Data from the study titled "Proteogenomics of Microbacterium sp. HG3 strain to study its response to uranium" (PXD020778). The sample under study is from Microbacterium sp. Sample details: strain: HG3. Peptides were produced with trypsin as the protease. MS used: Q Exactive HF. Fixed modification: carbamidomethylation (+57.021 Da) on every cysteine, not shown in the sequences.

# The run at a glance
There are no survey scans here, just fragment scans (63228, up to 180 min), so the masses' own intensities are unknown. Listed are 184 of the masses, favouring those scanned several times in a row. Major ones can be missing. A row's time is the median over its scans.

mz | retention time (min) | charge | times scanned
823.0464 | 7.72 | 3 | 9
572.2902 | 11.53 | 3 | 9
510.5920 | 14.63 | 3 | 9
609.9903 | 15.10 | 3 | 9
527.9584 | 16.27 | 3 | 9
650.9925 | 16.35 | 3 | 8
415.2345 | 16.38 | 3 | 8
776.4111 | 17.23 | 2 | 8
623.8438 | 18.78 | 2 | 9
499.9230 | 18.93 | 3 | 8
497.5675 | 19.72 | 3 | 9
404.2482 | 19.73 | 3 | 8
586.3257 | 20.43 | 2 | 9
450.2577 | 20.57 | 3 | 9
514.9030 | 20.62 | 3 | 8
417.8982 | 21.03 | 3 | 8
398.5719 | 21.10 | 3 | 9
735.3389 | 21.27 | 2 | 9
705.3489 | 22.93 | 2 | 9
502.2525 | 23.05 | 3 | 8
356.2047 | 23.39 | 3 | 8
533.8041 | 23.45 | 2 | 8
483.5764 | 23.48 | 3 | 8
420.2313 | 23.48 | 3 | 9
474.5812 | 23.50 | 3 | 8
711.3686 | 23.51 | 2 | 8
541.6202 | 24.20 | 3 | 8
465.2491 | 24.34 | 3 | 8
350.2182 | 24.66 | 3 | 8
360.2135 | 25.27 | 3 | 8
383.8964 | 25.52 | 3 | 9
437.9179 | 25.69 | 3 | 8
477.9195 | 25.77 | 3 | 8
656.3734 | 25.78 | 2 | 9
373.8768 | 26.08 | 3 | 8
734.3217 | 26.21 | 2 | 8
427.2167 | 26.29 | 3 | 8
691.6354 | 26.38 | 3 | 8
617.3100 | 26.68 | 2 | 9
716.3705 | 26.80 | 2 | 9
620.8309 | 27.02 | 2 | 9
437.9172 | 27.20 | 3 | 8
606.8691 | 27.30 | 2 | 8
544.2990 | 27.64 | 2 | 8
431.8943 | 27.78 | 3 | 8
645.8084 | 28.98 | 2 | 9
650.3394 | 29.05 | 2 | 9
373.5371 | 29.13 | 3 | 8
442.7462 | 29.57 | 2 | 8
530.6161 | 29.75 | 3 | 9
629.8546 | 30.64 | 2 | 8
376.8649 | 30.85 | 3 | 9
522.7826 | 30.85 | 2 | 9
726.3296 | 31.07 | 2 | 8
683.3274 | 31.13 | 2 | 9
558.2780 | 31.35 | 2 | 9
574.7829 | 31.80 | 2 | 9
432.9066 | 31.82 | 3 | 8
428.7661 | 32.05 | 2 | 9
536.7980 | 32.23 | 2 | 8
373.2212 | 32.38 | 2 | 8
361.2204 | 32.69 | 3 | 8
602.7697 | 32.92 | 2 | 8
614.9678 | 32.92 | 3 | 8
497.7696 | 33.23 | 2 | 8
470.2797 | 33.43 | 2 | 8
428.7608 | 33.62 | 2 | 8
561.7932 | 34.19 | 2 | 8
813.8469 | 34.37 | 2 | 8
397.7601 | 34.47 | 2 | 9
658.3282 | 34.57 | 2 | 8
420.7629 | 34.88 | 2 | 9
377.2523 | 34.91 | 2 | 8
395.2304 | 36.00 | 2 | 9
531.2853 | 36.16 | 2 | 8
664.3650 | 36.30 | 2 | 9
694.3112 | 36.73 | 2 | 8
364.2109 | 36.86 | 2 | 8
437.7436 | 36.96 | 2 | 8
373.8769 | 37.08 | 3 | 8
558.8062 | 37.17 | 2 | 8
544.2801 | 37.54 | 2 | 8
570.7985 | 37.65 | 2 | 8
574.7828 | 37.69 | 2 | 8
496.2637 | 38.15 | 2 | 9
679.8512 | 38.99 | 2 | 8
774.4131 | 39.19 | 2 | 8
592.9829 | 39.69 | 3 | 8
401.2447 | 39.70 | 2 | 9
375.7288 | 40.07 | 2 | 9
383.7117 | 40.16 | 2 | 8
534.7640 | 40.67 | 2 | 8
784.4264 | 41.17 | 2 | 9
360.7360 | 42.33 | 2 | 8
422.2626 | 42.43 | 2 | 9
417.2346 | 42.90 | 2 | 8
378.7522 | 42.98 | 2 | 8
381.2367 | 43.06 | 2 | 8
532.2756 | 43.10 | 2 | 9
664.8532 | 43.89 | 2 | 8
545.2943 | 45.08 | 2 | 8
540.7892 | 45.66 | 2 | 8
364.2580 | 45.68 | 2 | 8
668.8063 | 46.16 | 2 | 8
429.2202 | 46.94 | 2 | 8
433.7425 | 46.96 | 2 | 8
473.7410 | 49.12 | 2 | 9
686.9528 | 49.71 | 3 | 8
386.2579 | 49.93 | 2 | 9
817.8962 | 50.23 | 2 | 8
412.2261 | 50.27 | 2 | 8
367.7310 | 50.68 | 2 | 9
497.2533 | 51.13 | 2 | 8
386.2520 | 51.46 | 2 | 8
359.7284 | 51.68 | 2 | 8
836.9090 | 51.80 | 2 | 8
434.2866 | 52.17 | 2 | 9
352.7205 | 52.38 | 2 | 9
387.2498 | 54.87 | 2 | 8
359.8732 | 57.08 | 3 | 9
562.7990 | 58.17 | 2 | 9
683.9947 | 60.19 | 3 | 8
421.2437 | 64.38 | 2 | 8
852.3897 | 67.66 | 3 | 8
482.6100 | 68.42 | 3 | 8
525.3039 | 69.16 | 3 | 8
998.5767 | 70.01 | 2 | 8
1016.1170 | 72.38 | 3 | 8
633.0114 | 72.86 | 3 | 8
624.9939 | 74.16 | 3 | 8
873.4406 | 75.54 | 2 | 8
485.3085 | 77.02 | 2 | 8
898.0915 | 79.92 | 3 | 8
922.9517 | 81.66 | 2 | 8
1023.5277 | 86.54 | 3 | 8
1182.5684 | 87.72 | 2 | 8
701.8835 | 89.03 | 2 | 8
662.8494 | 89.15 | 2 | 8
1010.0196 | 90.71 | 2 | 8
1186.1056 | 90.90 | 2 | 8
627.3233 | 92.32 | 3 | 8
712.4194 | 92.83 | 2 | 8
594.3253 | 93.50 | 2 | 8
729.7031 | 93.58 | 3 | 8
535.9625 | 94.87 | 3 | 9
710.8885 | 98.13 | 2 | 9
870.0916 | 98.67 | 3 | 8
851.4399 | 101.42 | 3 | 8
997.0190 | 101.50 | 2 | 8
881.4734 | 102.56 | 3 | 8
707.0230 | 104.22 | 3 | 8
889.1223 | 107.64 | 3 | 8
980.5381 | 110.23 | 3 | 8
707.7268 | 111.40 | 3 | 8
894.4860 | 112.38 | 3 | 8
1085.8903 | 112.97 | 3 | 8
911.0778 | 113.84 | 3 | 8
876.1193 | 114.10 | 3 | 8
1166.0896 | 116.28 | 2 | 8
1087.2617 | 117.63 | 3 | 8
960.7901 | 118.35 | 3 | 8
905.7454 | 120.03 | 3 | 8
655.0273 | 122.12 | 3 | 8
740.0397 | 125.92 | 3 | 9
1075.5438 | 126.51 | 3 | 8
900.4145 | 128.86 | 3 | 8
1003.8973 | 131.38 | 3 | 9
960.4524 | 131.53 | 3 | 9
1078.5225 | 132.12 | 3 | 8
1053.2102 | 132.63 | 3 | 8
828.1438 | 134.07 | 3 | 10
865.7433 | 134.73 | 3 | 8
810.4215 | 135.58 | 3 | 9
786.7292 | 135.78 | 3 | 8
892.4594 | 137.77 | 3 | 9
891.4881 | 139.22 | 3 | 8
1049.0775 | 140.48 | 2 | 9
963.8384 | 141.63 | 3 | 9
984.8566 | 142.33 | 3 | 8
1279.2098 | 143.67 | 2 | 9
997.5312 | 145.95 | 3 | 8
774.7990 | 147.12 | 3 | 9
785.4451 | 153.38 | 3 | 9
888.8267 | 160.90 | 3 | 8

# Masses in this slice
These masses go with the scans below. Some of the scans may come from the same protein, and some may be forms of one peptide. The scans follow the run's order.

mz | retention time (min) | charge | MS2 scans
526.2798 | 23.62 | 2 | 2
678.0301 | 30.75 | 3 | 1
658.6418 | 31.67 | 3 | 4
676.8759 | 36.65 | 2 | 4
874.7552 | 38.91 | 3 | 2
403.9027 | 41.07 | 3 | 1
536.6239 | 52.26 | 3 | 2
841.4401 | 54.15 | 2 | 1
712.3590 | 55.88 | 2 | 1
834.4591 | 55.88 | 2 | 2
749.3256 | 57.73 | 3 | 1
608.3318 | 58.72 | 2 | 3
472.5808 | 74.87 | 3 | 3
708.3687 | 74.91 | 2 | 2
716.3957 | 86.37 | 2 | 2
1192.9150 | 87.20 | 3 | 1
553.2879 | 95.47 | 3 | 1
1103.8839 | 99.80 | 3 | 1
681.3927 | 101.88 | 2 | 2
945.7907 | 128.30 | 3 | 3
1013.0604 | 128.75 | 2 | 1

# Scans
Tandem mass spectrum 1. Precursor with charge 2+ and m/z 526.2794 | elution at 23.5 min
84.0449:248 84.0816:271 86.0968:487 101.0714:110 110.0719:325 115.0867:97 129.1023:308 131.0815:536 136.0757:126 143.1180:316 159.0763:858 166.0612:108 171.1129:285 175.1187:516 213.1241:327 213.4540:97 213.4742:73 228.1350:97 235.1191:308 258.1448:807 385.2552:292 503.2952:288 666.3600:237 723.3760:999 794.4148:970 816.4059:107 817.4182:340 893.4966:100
Peak annotations:
- y(1), 175.12
- y(5), 503.30
- y(6), 666.36
- y(7), 723.38
- y(8), 794.41
- b(2), 159.08
- b(3), 258.14
- a(2), 131.08
- internal AV-28, 143.12
- internal AV, 171.11
- internal VAG, 228.14
- immonium Y, 136.08
Suggested sequence: SAVAGYAASVR
Conf.: 99%

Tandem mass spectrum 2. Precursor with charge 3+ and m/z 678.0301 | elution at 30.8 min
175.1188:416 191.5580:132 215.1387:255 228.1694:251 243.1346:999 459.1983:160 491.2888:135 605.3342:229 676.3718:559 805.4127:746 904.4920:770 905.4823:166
Peak annotations:
- y(1), 175.12
- y(4), 491.29
- y(5), 605.33
- y(6), 676.37
- y(7), 805.41
- y(8), 904.49
- b(2), 243.13
- a(2), 215.14
- internal VK, 228.17
Suggested sequence: LEVKPMTETVVEANSTKR
Conf.: 90%

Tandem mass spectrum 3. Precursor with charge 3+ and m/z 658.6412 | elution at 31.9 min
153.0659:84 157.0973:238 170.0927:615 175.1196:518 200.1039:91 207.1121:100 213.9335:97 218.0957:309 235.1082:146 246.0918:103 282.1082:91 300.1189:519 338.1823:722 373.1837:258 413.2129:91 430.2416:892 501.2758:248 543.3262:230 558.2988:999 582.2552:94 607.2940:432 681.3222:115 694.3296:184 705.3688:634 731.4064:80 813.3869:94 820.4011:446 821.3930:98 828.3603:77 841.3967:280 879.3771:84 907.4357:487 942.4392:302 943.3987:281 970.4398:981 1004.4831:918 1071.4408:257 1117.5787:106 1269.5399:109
Peak annotations:
- y(1), 175.12
- y(4), 430.24
- y(5), 501.28
- y(6), 558.30
- y(7), 705.37
- y(8), 820.40
- y(9), 907.44
- y(10), 1004.48
- b(3), 373.18
- b(5), 607.29
- b(6), 694.33
- b(7), 841.40
- b(8), 970.44
- b(11), 1269.54
- y(4)-17, 413.21
- y(4)-17^2, 207.11
- a(8), 942.44
- internal SF, 235.11
- internal PSD-18, 282.11
- internal PSD, 300.12
Suggested sequence: SERPHSFEPSDFGAPTGR
Conf.: 99%

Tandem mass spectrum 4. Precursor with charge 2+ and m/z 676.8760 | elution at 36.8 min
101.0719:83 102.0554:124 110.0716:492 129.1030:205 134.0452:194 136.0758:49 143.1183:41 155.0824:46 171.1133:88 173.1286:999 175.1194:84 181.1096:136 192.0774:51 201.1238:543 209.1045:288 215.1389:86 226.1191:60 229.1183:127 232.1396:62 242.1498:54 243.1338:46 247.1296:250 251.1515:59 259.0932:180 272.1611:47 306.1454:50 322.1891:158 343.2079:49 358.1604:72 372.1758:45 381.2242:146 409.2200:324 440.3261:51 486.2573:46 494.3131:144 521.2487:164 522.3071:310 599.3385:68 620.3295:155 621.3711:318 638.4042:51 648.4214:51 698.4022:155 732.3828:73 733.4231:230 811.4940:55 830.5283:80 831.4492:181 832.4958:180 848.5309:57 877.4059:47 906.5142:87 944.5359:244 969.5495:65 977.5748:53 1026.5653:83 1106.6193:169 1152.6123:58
Peak annotations:
- y(1), 134.05
- y(2), 247.13
- y(6), 732.38
- y(7), 831.45
- y(8), 944.54
- y(10), 1152.61
- b(2), 201.12
- b(3), 272.16
- b(4), 409.22
- b(5), 522.31
- b(6), 621.37
- b(8), 848.53
- b(9), 977.57
- b(10), 1106.62
- y(2)-18, 229.12
- y(3)-18, 358.16
- b(8)-18, 830.53
- a(2), 173.13
- a(4), 381.22
- a(5), 494.31
- internal VA-28, 143.12
- internal VA, 171.11
- internal AH-28, 181.11
- internal AH, 209.10
- internal EI-28, 215.14
- internal EI, 243.13
- internal HL, 251.15
- internal EE, 259.09
- internal AHL, 322.19
- internal EEI, 372.18
- internal LVKV, 440.33
- internal KVEE, 486.26
- immonium E, 102.06
- immonium H, 110.07
Suggested sequence: TVAHLVKVEEID
Conf.: 99%

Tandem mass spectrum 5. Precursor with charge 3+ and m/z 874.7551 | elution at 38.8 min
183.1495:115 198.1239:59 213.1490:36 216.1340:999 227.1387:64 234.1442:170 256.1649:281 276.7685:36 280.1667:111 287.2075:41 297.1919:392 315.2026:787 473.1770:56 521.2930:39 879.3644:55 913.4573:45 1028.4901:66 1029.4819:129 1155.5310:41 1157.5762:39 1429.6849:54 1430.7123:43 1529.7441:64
Peak annotations:
- y(2), 234.14
- y(5), 521.29
- y(8), 913.46
- y(9), 1028.49
- y(12), 1429.68
- b(2), 216.13
- b(3), 315.20
- b(2)-18, 198.12
- b(3)-18, 297.19
- a(3), 287.21
- internal PSCQ, 473.18
Suggested sequence: SKVPSCQSGYVCLKDYTQSTVSK
Conf.: 90%

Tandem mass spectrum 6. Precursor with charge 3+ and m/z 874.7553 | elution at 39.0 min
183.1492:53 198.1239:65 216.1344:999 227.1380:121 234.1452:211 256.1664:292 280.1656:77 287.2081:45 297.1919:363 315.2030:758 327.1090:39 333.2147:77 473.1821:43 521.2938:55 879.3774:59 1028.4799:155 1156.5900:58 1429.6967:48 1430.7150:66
Same precursor as scan 5 and at about the same time. Shared peaks include that scan's b(2), b(3), y(2), y(5), y(9) and y(12).
Peak annotations:
- y(2), 234.15
- y(3), 333.21
- y(5), 521.29
- y(9), 1028.48
- y(10), 1156.59
- y(12), 1429.70
- b(2), 216.13
- b(3), 315.20
- b(2)-18, 198.12
- b(3)-18, 297.19
- a(3), 287.21
- internal PSCQ, 473.18
Suggested sequence: SKVPSCQSGYVCLKDYTQSTVSK
Conf.: 90%

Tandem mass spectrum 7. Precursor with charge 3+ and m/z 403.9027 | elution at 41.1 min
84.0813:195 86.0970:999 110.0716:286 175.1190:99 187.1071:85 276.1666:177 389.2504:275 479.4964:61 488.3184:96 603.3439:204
Peak annotations:
- y(1), 175.12
- y(2), 276.17
- y(3), 389.25
- y(4), 488.32
- y(5), 603.34
- immonium K-17, 84.08
- immonium L/I, 86.10
- immonium H, 110.07
Suggested sequence: KDHLLDVLTR
Conf.: 99%

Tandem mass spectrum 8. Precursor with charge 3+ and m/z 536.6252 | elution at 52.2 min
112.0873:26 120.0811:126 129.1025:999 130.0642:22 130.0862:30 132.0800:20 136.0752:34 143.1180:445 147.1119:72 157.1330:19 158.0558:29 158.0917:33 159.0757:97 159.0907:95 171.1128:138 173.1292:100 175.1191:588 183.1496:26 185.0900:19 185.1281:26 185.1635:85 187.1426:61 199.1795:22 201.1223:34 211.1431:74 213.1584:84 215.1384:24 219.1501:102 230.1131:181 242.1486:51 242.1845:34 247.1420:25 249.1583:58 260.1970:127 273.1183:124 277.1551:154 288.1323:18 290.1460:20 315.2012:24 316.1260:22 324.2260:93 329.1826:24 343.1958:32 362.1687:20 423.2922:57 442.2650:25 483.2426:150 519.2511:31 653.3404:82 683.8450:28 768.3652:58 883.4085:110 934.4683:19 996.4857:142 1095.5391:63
Peak annotations:
- y(1), 175.12
- y(5), 483.24
- y(7), 653.34
- y(8), 768.37
- y(9), 883.41
- y(10), 996.49
- y(11), 1095.54
- b(2), 171.11
- b(4), 329.18
- y(1)-17, 158.09
- a(2), 143.12
- internal TGA, 230.11
- internal GAL, 242.15
- internal TGAL, 343.20
- immonium R-17, 112.09
Suggested sequence: AVTGALVLDDGLGGGHR
Conf.: 90%

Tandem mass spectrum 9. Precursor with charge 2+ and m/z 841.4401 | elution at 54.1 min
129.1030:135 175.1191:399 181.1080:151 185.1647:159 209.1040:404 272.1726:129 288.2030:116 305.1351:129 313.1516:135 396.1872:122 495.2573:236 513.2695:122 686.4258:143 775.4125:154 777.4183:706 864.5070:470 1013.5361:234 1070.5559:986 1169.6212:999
Peak annotations:
- y(1), 175.12
- y(2), 272.17
- y(6), 686.43
- y(9), 1013.54
- y(10), 1070.56
- y(11), 1169.62
- b(3), 313.15
- b(5), 513.27
- b(4)-18, 396.19
- b(5)-18, 495.26
Suggested sequence: TPNTVVGPDDTVTIPR
Conf.: 90%

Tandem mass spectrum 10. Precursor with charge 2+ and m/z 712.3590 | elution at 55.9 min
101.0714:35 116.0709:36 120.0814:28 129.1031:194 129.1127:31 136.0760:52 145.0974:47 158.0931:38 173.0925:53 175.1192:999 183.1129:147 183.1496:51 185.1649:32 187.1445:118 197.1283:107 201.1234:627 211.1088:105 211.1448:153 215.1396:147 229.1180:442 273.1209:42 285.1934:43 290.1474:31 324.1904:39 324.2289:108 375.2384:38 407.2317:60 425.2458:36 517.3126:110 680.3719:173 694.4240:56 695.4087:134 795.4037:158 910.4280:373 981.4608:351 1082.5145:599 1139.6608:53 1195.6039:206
Peak annotations:
- y(1), 175.12
- y(3), 375.24
- y(5), 517.31
- y(6), 680.37
- y(7), 795.40
- y(8), 910.43
- y(9), 981.46
- y(10), 1082.51
- y(11), 1195.60
- b(2), 229.12
- y(1)-17, 158.09
- b(2)-18, 211.11
- b(3)-18, 324.19
- b(4)-18, 425.25
- a(2), 201.12
- internal TA-28, 145.10
- internal TA, 173.09
- internal IT-28, 187.14
- internal IT-18, 197.13
- internal IT, 215.14
- immonium R, 129.11
- immonium Y, 136.08
Suggested sequence: EVITADDYAASLR
Conf.: 99%

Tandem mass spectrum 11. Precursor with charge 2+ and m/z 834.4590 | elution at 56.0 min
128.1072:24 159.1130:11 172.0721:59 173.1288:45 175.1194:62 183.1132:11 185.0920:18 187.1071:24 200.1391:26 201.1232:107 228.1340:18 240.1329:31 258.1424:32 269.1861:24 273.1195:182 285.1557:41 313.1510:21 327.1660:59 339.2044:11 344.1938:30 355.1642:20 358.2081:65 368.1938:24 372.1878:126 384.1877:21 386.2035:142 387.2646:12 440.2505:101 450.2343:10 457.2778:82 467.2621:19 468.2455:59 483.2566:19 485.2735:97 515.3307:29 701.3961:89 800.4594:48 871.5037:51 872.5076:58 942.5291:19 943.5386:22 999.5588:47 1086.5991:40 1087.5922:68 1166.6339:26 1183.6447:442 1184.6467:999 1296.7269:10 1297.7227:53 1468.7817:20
Peak annotations:
- y(1), 175.12
- y(4), 515.33
- y(6), 701.40
- y(7), 800.46
- y(8), 871.50
- y(9), 942.53
- y(10), 999.56
- y(11), 1086.60
- y(12), 1183.64
- y(13), 1296.73
- b(2), 201.12
- b(3), 258.14
- b(4), 372.19
- b(5), 485.27
- y(12)-17, 1166.63
- b(2)-18, 183.11
- b(3)-18, 240.13
- b(4)-17, 355.16
- b(5)-18, 467.26
- b(5)-17, 468.25
- a(2), 173.13
- a(4), 344.19
- a(5), 457.28
- internal AVG, 228.13
- internal TGN, 273.12
- internal GNL, 285.16
- internal PSGA, 313.15
- internal PSGAA, 384.19
- internal TGNL, 386.20
- internal PSGAAV, 483.26
- y(9) M+1, 943.54
Suggested sequence: VTGNLPSGAAVGEQLVR
Conf.: 99%

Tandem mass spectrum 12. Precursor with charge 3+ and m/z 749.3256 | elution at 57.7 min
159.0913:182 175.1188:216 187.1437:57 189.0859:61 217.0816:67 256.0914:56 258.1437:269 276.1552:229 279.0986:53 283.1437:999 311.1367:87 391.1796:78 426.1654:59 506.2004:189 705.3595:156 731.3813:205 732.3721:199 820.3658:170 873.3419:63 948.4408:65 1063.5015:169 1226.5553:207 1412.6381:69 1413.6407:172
Peak annotations:
- y(2), 276.16
- y(3), 391.18
- y(4), 506.20
- y(7), 820.37
- y(9), 1063.50
- y(10), 1226.56
- y(11), 1412.64
- b(2), 311.14
- b(3), 426.17
- y(2)-18, 258.14
- a(2), 283.14
- internal DT-28, 189.09
- internal DT, 217.08
- internal YD, 279.10
- immonium W, 159.09
Suggested sequence: FYDTGSYWYDKSNIDDEK
Conf.: 99%

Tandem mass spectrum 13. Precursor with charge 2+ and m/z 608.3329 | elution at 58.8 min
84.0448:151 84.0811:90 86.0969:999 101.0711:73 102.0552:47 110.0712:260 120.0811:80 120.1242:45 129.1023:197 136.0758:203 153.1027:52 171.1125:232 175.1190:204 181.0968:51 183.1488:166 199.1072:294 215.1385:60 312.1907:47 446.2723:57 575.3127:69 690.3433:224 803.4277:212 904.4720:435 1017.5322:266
Peak annotations:
- y(1), 175.12
- y(4), 446.27
- y(5), 575.31
- y(6), 690.34
- y(7), 803.43
- y(8), 904.47
- b(2), 199.11
- b(3), 312.19
- b(2)-18, 181.10
- a(2), 171.11
- internal LT, 215.14
- immonium E-18, 84.04
- immonium L/I, 86.10
- immonium E, 102.06
Suggested sequence: TPLTIDELASR
Conf.: 95%

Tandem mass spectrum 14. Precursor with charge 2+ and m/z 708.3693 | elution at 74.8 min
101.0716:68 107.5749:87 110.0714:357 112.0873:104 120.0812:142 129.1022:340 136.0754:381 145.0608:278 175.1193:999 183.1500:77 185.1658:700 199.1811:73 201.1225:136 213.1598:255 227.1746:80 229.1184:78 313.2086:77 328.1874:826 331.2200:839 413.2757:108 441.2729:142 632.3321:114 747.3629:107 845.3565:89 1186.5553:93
Peak annotations:
- y(1), 175.12
- y(2), 331.22
- y(4), 632.33
- y(5), 747.36
- b(2), 213.16
- b(3), 328.19
- b(4), 441.27
- y(2)-18, 313.21
- y(6)-17, 845.36
- y(9)-17, 1186.56
- a(2), 185.17
- a(4), 413.28
- internal LL-28, 199.18
- internal DL-28, 201.12
- internal LL, 227.17
- internal DL, 229.12
- immonium R-17, 112.09
Suggested sequence: IVDLLDDWDRR
Conf.: 99%

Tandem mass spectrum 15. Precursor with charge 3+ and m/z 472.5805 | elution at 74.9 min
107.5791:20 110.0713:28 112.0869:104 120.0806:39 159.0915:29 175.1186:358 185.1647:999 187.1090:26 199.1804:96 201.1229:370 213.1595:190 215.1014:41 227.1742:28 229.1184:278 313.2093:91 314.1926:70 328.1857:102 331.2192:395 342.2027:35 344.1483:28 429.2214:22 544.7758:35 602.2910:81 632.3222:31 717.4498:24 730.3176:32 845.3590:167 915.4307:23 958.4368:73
The same neutral mass as scan 14, in a different charge state and at about the same time. Shared peaks include scan 14's b(2), b(3), y(1), y(2) and y(4).
Peak annotations:
- y(1), 175.12
- y(2), 331.22
- y(4), 632.32
- y(8)^2, 544.78
- y(9)^2, 602.29
- b(2), 213.16
- b(3), 328.19
- y(2)-18, 313.21
- y(2)-17, 314.19
- y(3)-17, 429.22
- y(5)-17, 730.32
- y(6)-17, 845.36
- y(7)-17, 958.44
- a(2), 185.16
- internal VD-28, 187.11
- internal LL-28, 199.18
- internal DL-28, 201.12
- internal VD, 215.10
- internal LL, 227.17
- internal DL, 229.12
- internal DLL, 342.20
- immonium R-17, 112.09
- immonium W, 159.09
Suggested sequence: IVDLLDDWDRR
Conf.: 99%

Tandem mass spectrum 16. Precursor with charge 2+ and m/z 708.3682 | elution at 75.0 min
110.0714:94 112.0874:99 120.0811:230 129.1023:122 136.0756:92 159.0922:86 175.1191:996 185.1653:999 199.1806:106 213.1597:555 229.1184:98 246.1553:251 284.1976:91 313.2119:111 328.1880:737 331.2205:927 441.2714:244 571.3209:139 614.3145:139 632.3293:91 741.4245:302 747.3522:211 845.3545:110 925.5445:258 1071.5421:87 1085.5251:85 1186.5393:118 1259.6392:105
The same neutral mass as scan 15, at another charge and at about the same time. Recurring here: scan 15's b(2), b(3), y(1), y(2) and y(4).
Peak annotations:
- y(1), 175.12
- y(2), 331.22
- y(4), 632.33
- y(5), 747.35
- b(2), 213.16
- b(3), 328.19
- b(4), 441.27
- b(9), 1085.53
- y(2)-18, 313.21
- y(4)-18, 614.31
- y(6)-17, 845.35
- y(9)-17, 1186.54
- a(2), 185.17
- internal DL, 229.12
- immonium R-17, 112.09
- immonium W, 159.09
Suggested sequence: IVDLLDDWDRR
Conf.: 99%

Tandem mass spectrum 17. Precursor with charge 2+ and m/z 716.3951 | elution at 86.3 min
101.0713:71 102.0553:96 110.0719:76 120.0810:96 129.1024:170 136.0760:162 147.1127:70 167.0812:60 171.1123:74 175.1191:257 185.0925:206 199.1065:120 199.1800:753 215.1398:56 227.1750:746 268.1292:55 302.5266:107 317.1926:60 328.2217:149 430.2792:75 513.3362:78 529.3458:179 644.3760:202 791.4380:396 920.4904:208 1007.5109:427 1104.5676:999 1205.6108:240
Peak annotations:
- y(1), 175.12
- y(3), 317.19
- y(4), 430.28
- y(5), 529.35
- y(6), 644.38
- y(7), 791.44
- y(8), 920.49
- y(9), 1007.51
- y(10), 1104.57
- y(11), 1205.61
- b(2), 227.18
- b(3), 328.22
- a(2), 199.18
- internal PS-18, 167.08
- internal TP-28, 171.11
- internal PS, 185.09
- internal TP, 199.11
- internal LT, 215.14
- immonium E, 102.06
- immonium F, 120.08
Suggested sequence: LLTPSEFDVLAAR
Conf.: 99%

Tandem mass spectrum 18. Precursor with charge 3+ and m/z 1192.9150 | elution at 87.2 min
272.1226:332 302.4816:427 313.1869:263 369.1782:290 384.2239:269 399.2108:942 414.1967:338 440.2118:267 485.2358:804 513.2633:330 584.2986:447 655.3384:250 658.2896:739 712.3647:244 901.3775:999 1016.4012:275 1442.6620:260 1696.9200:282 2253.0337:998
Peak annotations:
- y(3), 399.21
- y(6), 658.29
- y(9), 901.38
- y(10), 1016.40
- y(14), 1442.66
- y(23), 2253.03
- b(3), 272.12
- b(5), 414.20
- b(6), 485.24
- b(7), 584.30
- b(8), 655.34
- b(9), 712.36
- internal QAL, 313.19
- internal PAAE, 369.18
- internal AQAL, 384.22
Suggested sequence: AEAAAAVAGASVGAQVPAAETAAAQALLEDGADGSDHRS
Conf.: 90%

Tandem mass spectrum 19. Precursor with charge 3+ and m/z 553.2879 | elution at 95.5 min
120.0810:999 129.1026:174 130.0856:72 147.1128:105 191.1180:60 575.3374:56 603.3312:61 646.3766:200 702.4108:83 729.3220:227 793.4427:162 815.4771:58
Peak annotations:
- y(1), 147.11
- y(5), 575.34
- y(6), 646.38
- y(7), 793.44
- y(1)-18, 129.10
- y(1)-17, 130.09
- immonium F, 120.08
Suggested sequence: MKTFDELFAELSVK
Conf.: 90%

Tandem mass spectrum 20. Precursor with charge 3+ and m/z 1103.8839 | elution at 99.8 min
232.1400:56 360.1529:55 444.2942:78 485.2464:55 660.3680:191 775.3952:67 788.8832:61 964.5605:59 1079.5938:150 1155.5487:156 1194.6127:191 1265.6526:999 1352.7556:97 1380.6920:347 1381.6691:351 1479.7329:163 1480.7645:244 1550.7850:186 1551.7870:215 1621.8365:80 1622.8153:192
Peak annotations:
- y(2), 232.14
- y(4), 444.29
- y(6), 660.37
- y(7), 775.40
- y(11), 1265.65
- y(12), 1380.69
- y(13), 1479.73
- y(14), 1550.79
- y(15), 1621.84
- b(5), 485.25
- b(10), 964.56
- b(11), 1079.59
- b(12), 1194.61
- internal DPF, 360.15
- y(14) M+1, 1551.79
Suggested sequence: EAGARPVLAVDDHEDLAAVDPFFVDTDVLGR
Conf.: 90%

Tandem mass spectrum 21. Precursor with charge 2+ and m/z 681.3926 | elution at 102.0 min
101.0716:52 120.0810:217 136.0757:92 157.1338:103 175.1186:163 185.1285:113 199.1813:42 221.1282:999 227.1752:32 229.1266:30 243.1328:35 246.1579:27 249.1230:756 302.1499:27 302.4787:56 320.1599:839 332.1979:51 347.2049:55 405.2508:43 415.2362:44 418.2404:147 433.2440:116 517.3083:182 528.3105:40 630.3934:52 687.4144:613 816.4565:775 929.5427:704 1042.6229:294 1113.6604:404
Peak annotations:
- y(1), 175.12
- y(2), 246.16
- y(3), 347.20
- y(4), 418.24
- y(5), 517.31
- y(6), 630.39
- y(7), 687.41
- y(8), 816.46
- y(9), 929.54
- y(10), 1042.62
- y(11), 1113.66
- b(2), 249.12
- b(3), 320.16
- b(4), 433.24
- y(2)-17, 229.13
- b(3)-18, 302.15
- b(4)-18, 415.24
- a(2), 221.13
- a(4), 405.25
- internal AL-28, 157.13
- internal AL, 185.13
- internal LL-28, 199.18
- internal LL, 227.18
- internal LE, 243.13
- internal FAL, 332.20
- immonium F, 120.08
Suggested sequence: TFALLEGLVATAR
Conf.: 99%

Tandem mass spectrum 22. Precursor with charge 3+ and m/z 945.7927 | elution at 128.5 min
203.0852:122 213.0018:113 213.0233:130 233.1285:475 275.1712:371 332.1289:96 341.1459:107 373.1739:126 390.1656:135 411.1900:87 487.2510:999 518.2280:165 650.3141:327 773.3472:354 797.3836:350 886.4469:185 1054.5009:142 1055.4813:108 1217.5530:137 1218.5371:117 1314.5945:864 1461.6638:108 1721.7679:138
Peak annotations: nothing assigned
Suggested sequence: unidentified

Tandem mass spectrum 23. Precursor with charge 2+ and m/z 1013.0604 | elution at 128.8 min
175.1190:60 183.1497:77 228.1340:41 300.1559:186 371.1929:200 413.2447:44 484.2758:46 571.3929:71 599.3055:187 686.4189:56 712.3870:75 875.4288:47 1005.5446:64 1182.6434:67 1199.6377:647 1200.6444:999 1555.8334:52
Peak annotations:
- y(1), 175.12
- y(5), 571.39
- y(6), 686.42
- y(9), 1005.54
- y(11), 1199.64
- b(3), 300.16
- b(4), 371.19
- b(6), 599.31
- b(7), 712.39
- y(11) M+1, 1200.64
Suggested sequence: DALAVELLPPGFDDALLVR selected as M+1
Conf.: 99%

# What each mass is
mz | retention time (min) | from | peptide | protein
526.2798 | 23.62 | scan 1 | SAVAGYAASVR | -
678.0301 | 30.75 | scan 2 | LEVKPMTETVVEANSTKR | -
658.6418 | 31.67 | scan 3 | SERPHSFEPSDFGAPTGR | -
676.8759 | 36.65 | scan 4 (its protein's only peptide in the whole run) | TVAHLVKVEEID | rpmD (rests on one peptide)
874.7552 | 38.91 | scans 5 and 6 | SKVPSCQSGYVCLKDYTQSTVSK | -
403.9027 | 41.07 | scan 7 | KDHLLDVLTR | -
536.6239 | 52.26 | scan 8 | AVTGALVLDDGLGGGHR | -
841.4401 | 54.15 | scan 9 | TPNTVVGPDDTVTIPR | -
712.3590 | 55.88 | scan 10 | EVITADDYAASLR | SGNH/GDSL hydrolase family protein (A0AAD3WZN1)
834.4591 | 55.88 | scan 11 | VTGNLPSGAAVGEQLVR | Flagellar hook protein FlgE (A0AAJ5VCW1)
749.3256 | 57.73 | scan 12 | FYDTGSYWYDKSNIDDEK | -
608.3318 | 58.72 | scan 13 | TPLTIDELASR | -
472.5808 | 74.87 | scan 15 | IVDLLDDWDRR | SGNH/GDSL hydrolase family protein (A0AAD3WZN1)
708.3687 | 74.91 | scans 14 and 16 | IVDLLDDWDRR | SGNH/GDSL hydrolase family protein (A0AAD3WZN1)
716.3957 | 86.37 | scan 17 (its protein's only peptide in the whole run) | LLTPSEFDVLAAR | Enterochelin ABC transporter permease (A0A4Y4B9X4) (rests on one peptide)
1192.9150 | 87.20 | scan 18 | AEAAAAVAGASVGAQVPAAETAAAQALLEDGADGSDHRS | -
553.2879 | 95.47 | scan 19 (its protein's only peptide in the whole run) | MKTFDELFAELSVK | Phosphoribosyl-ATP diphosphatase (A0ACD4BB23) (rests on one peptide)
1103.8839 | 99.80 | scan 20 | EAGARPVLAVDDHEDLAAVDPFFVDTDVLGR | -
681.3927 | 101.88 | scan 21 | TFALLEGLVATAR | SGNH/GDSL hydrolase family protein (A0AAD3WZN1)
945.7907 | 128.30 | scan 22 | unknown | -
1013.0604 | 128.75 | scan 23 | DALAVELLPPGFDDALLVR selected as M+1 | -

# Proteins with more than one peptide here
- Scans 10, 14, 15, 16 and 21: 3 peptides of SGNH/GDSL hydrolase family protein (F6W70_16070, A0AAD3WZN1, Microbacterium maritypicum). These scans cover residues 80-90, 115-127 and 230-242 of its 245 residues.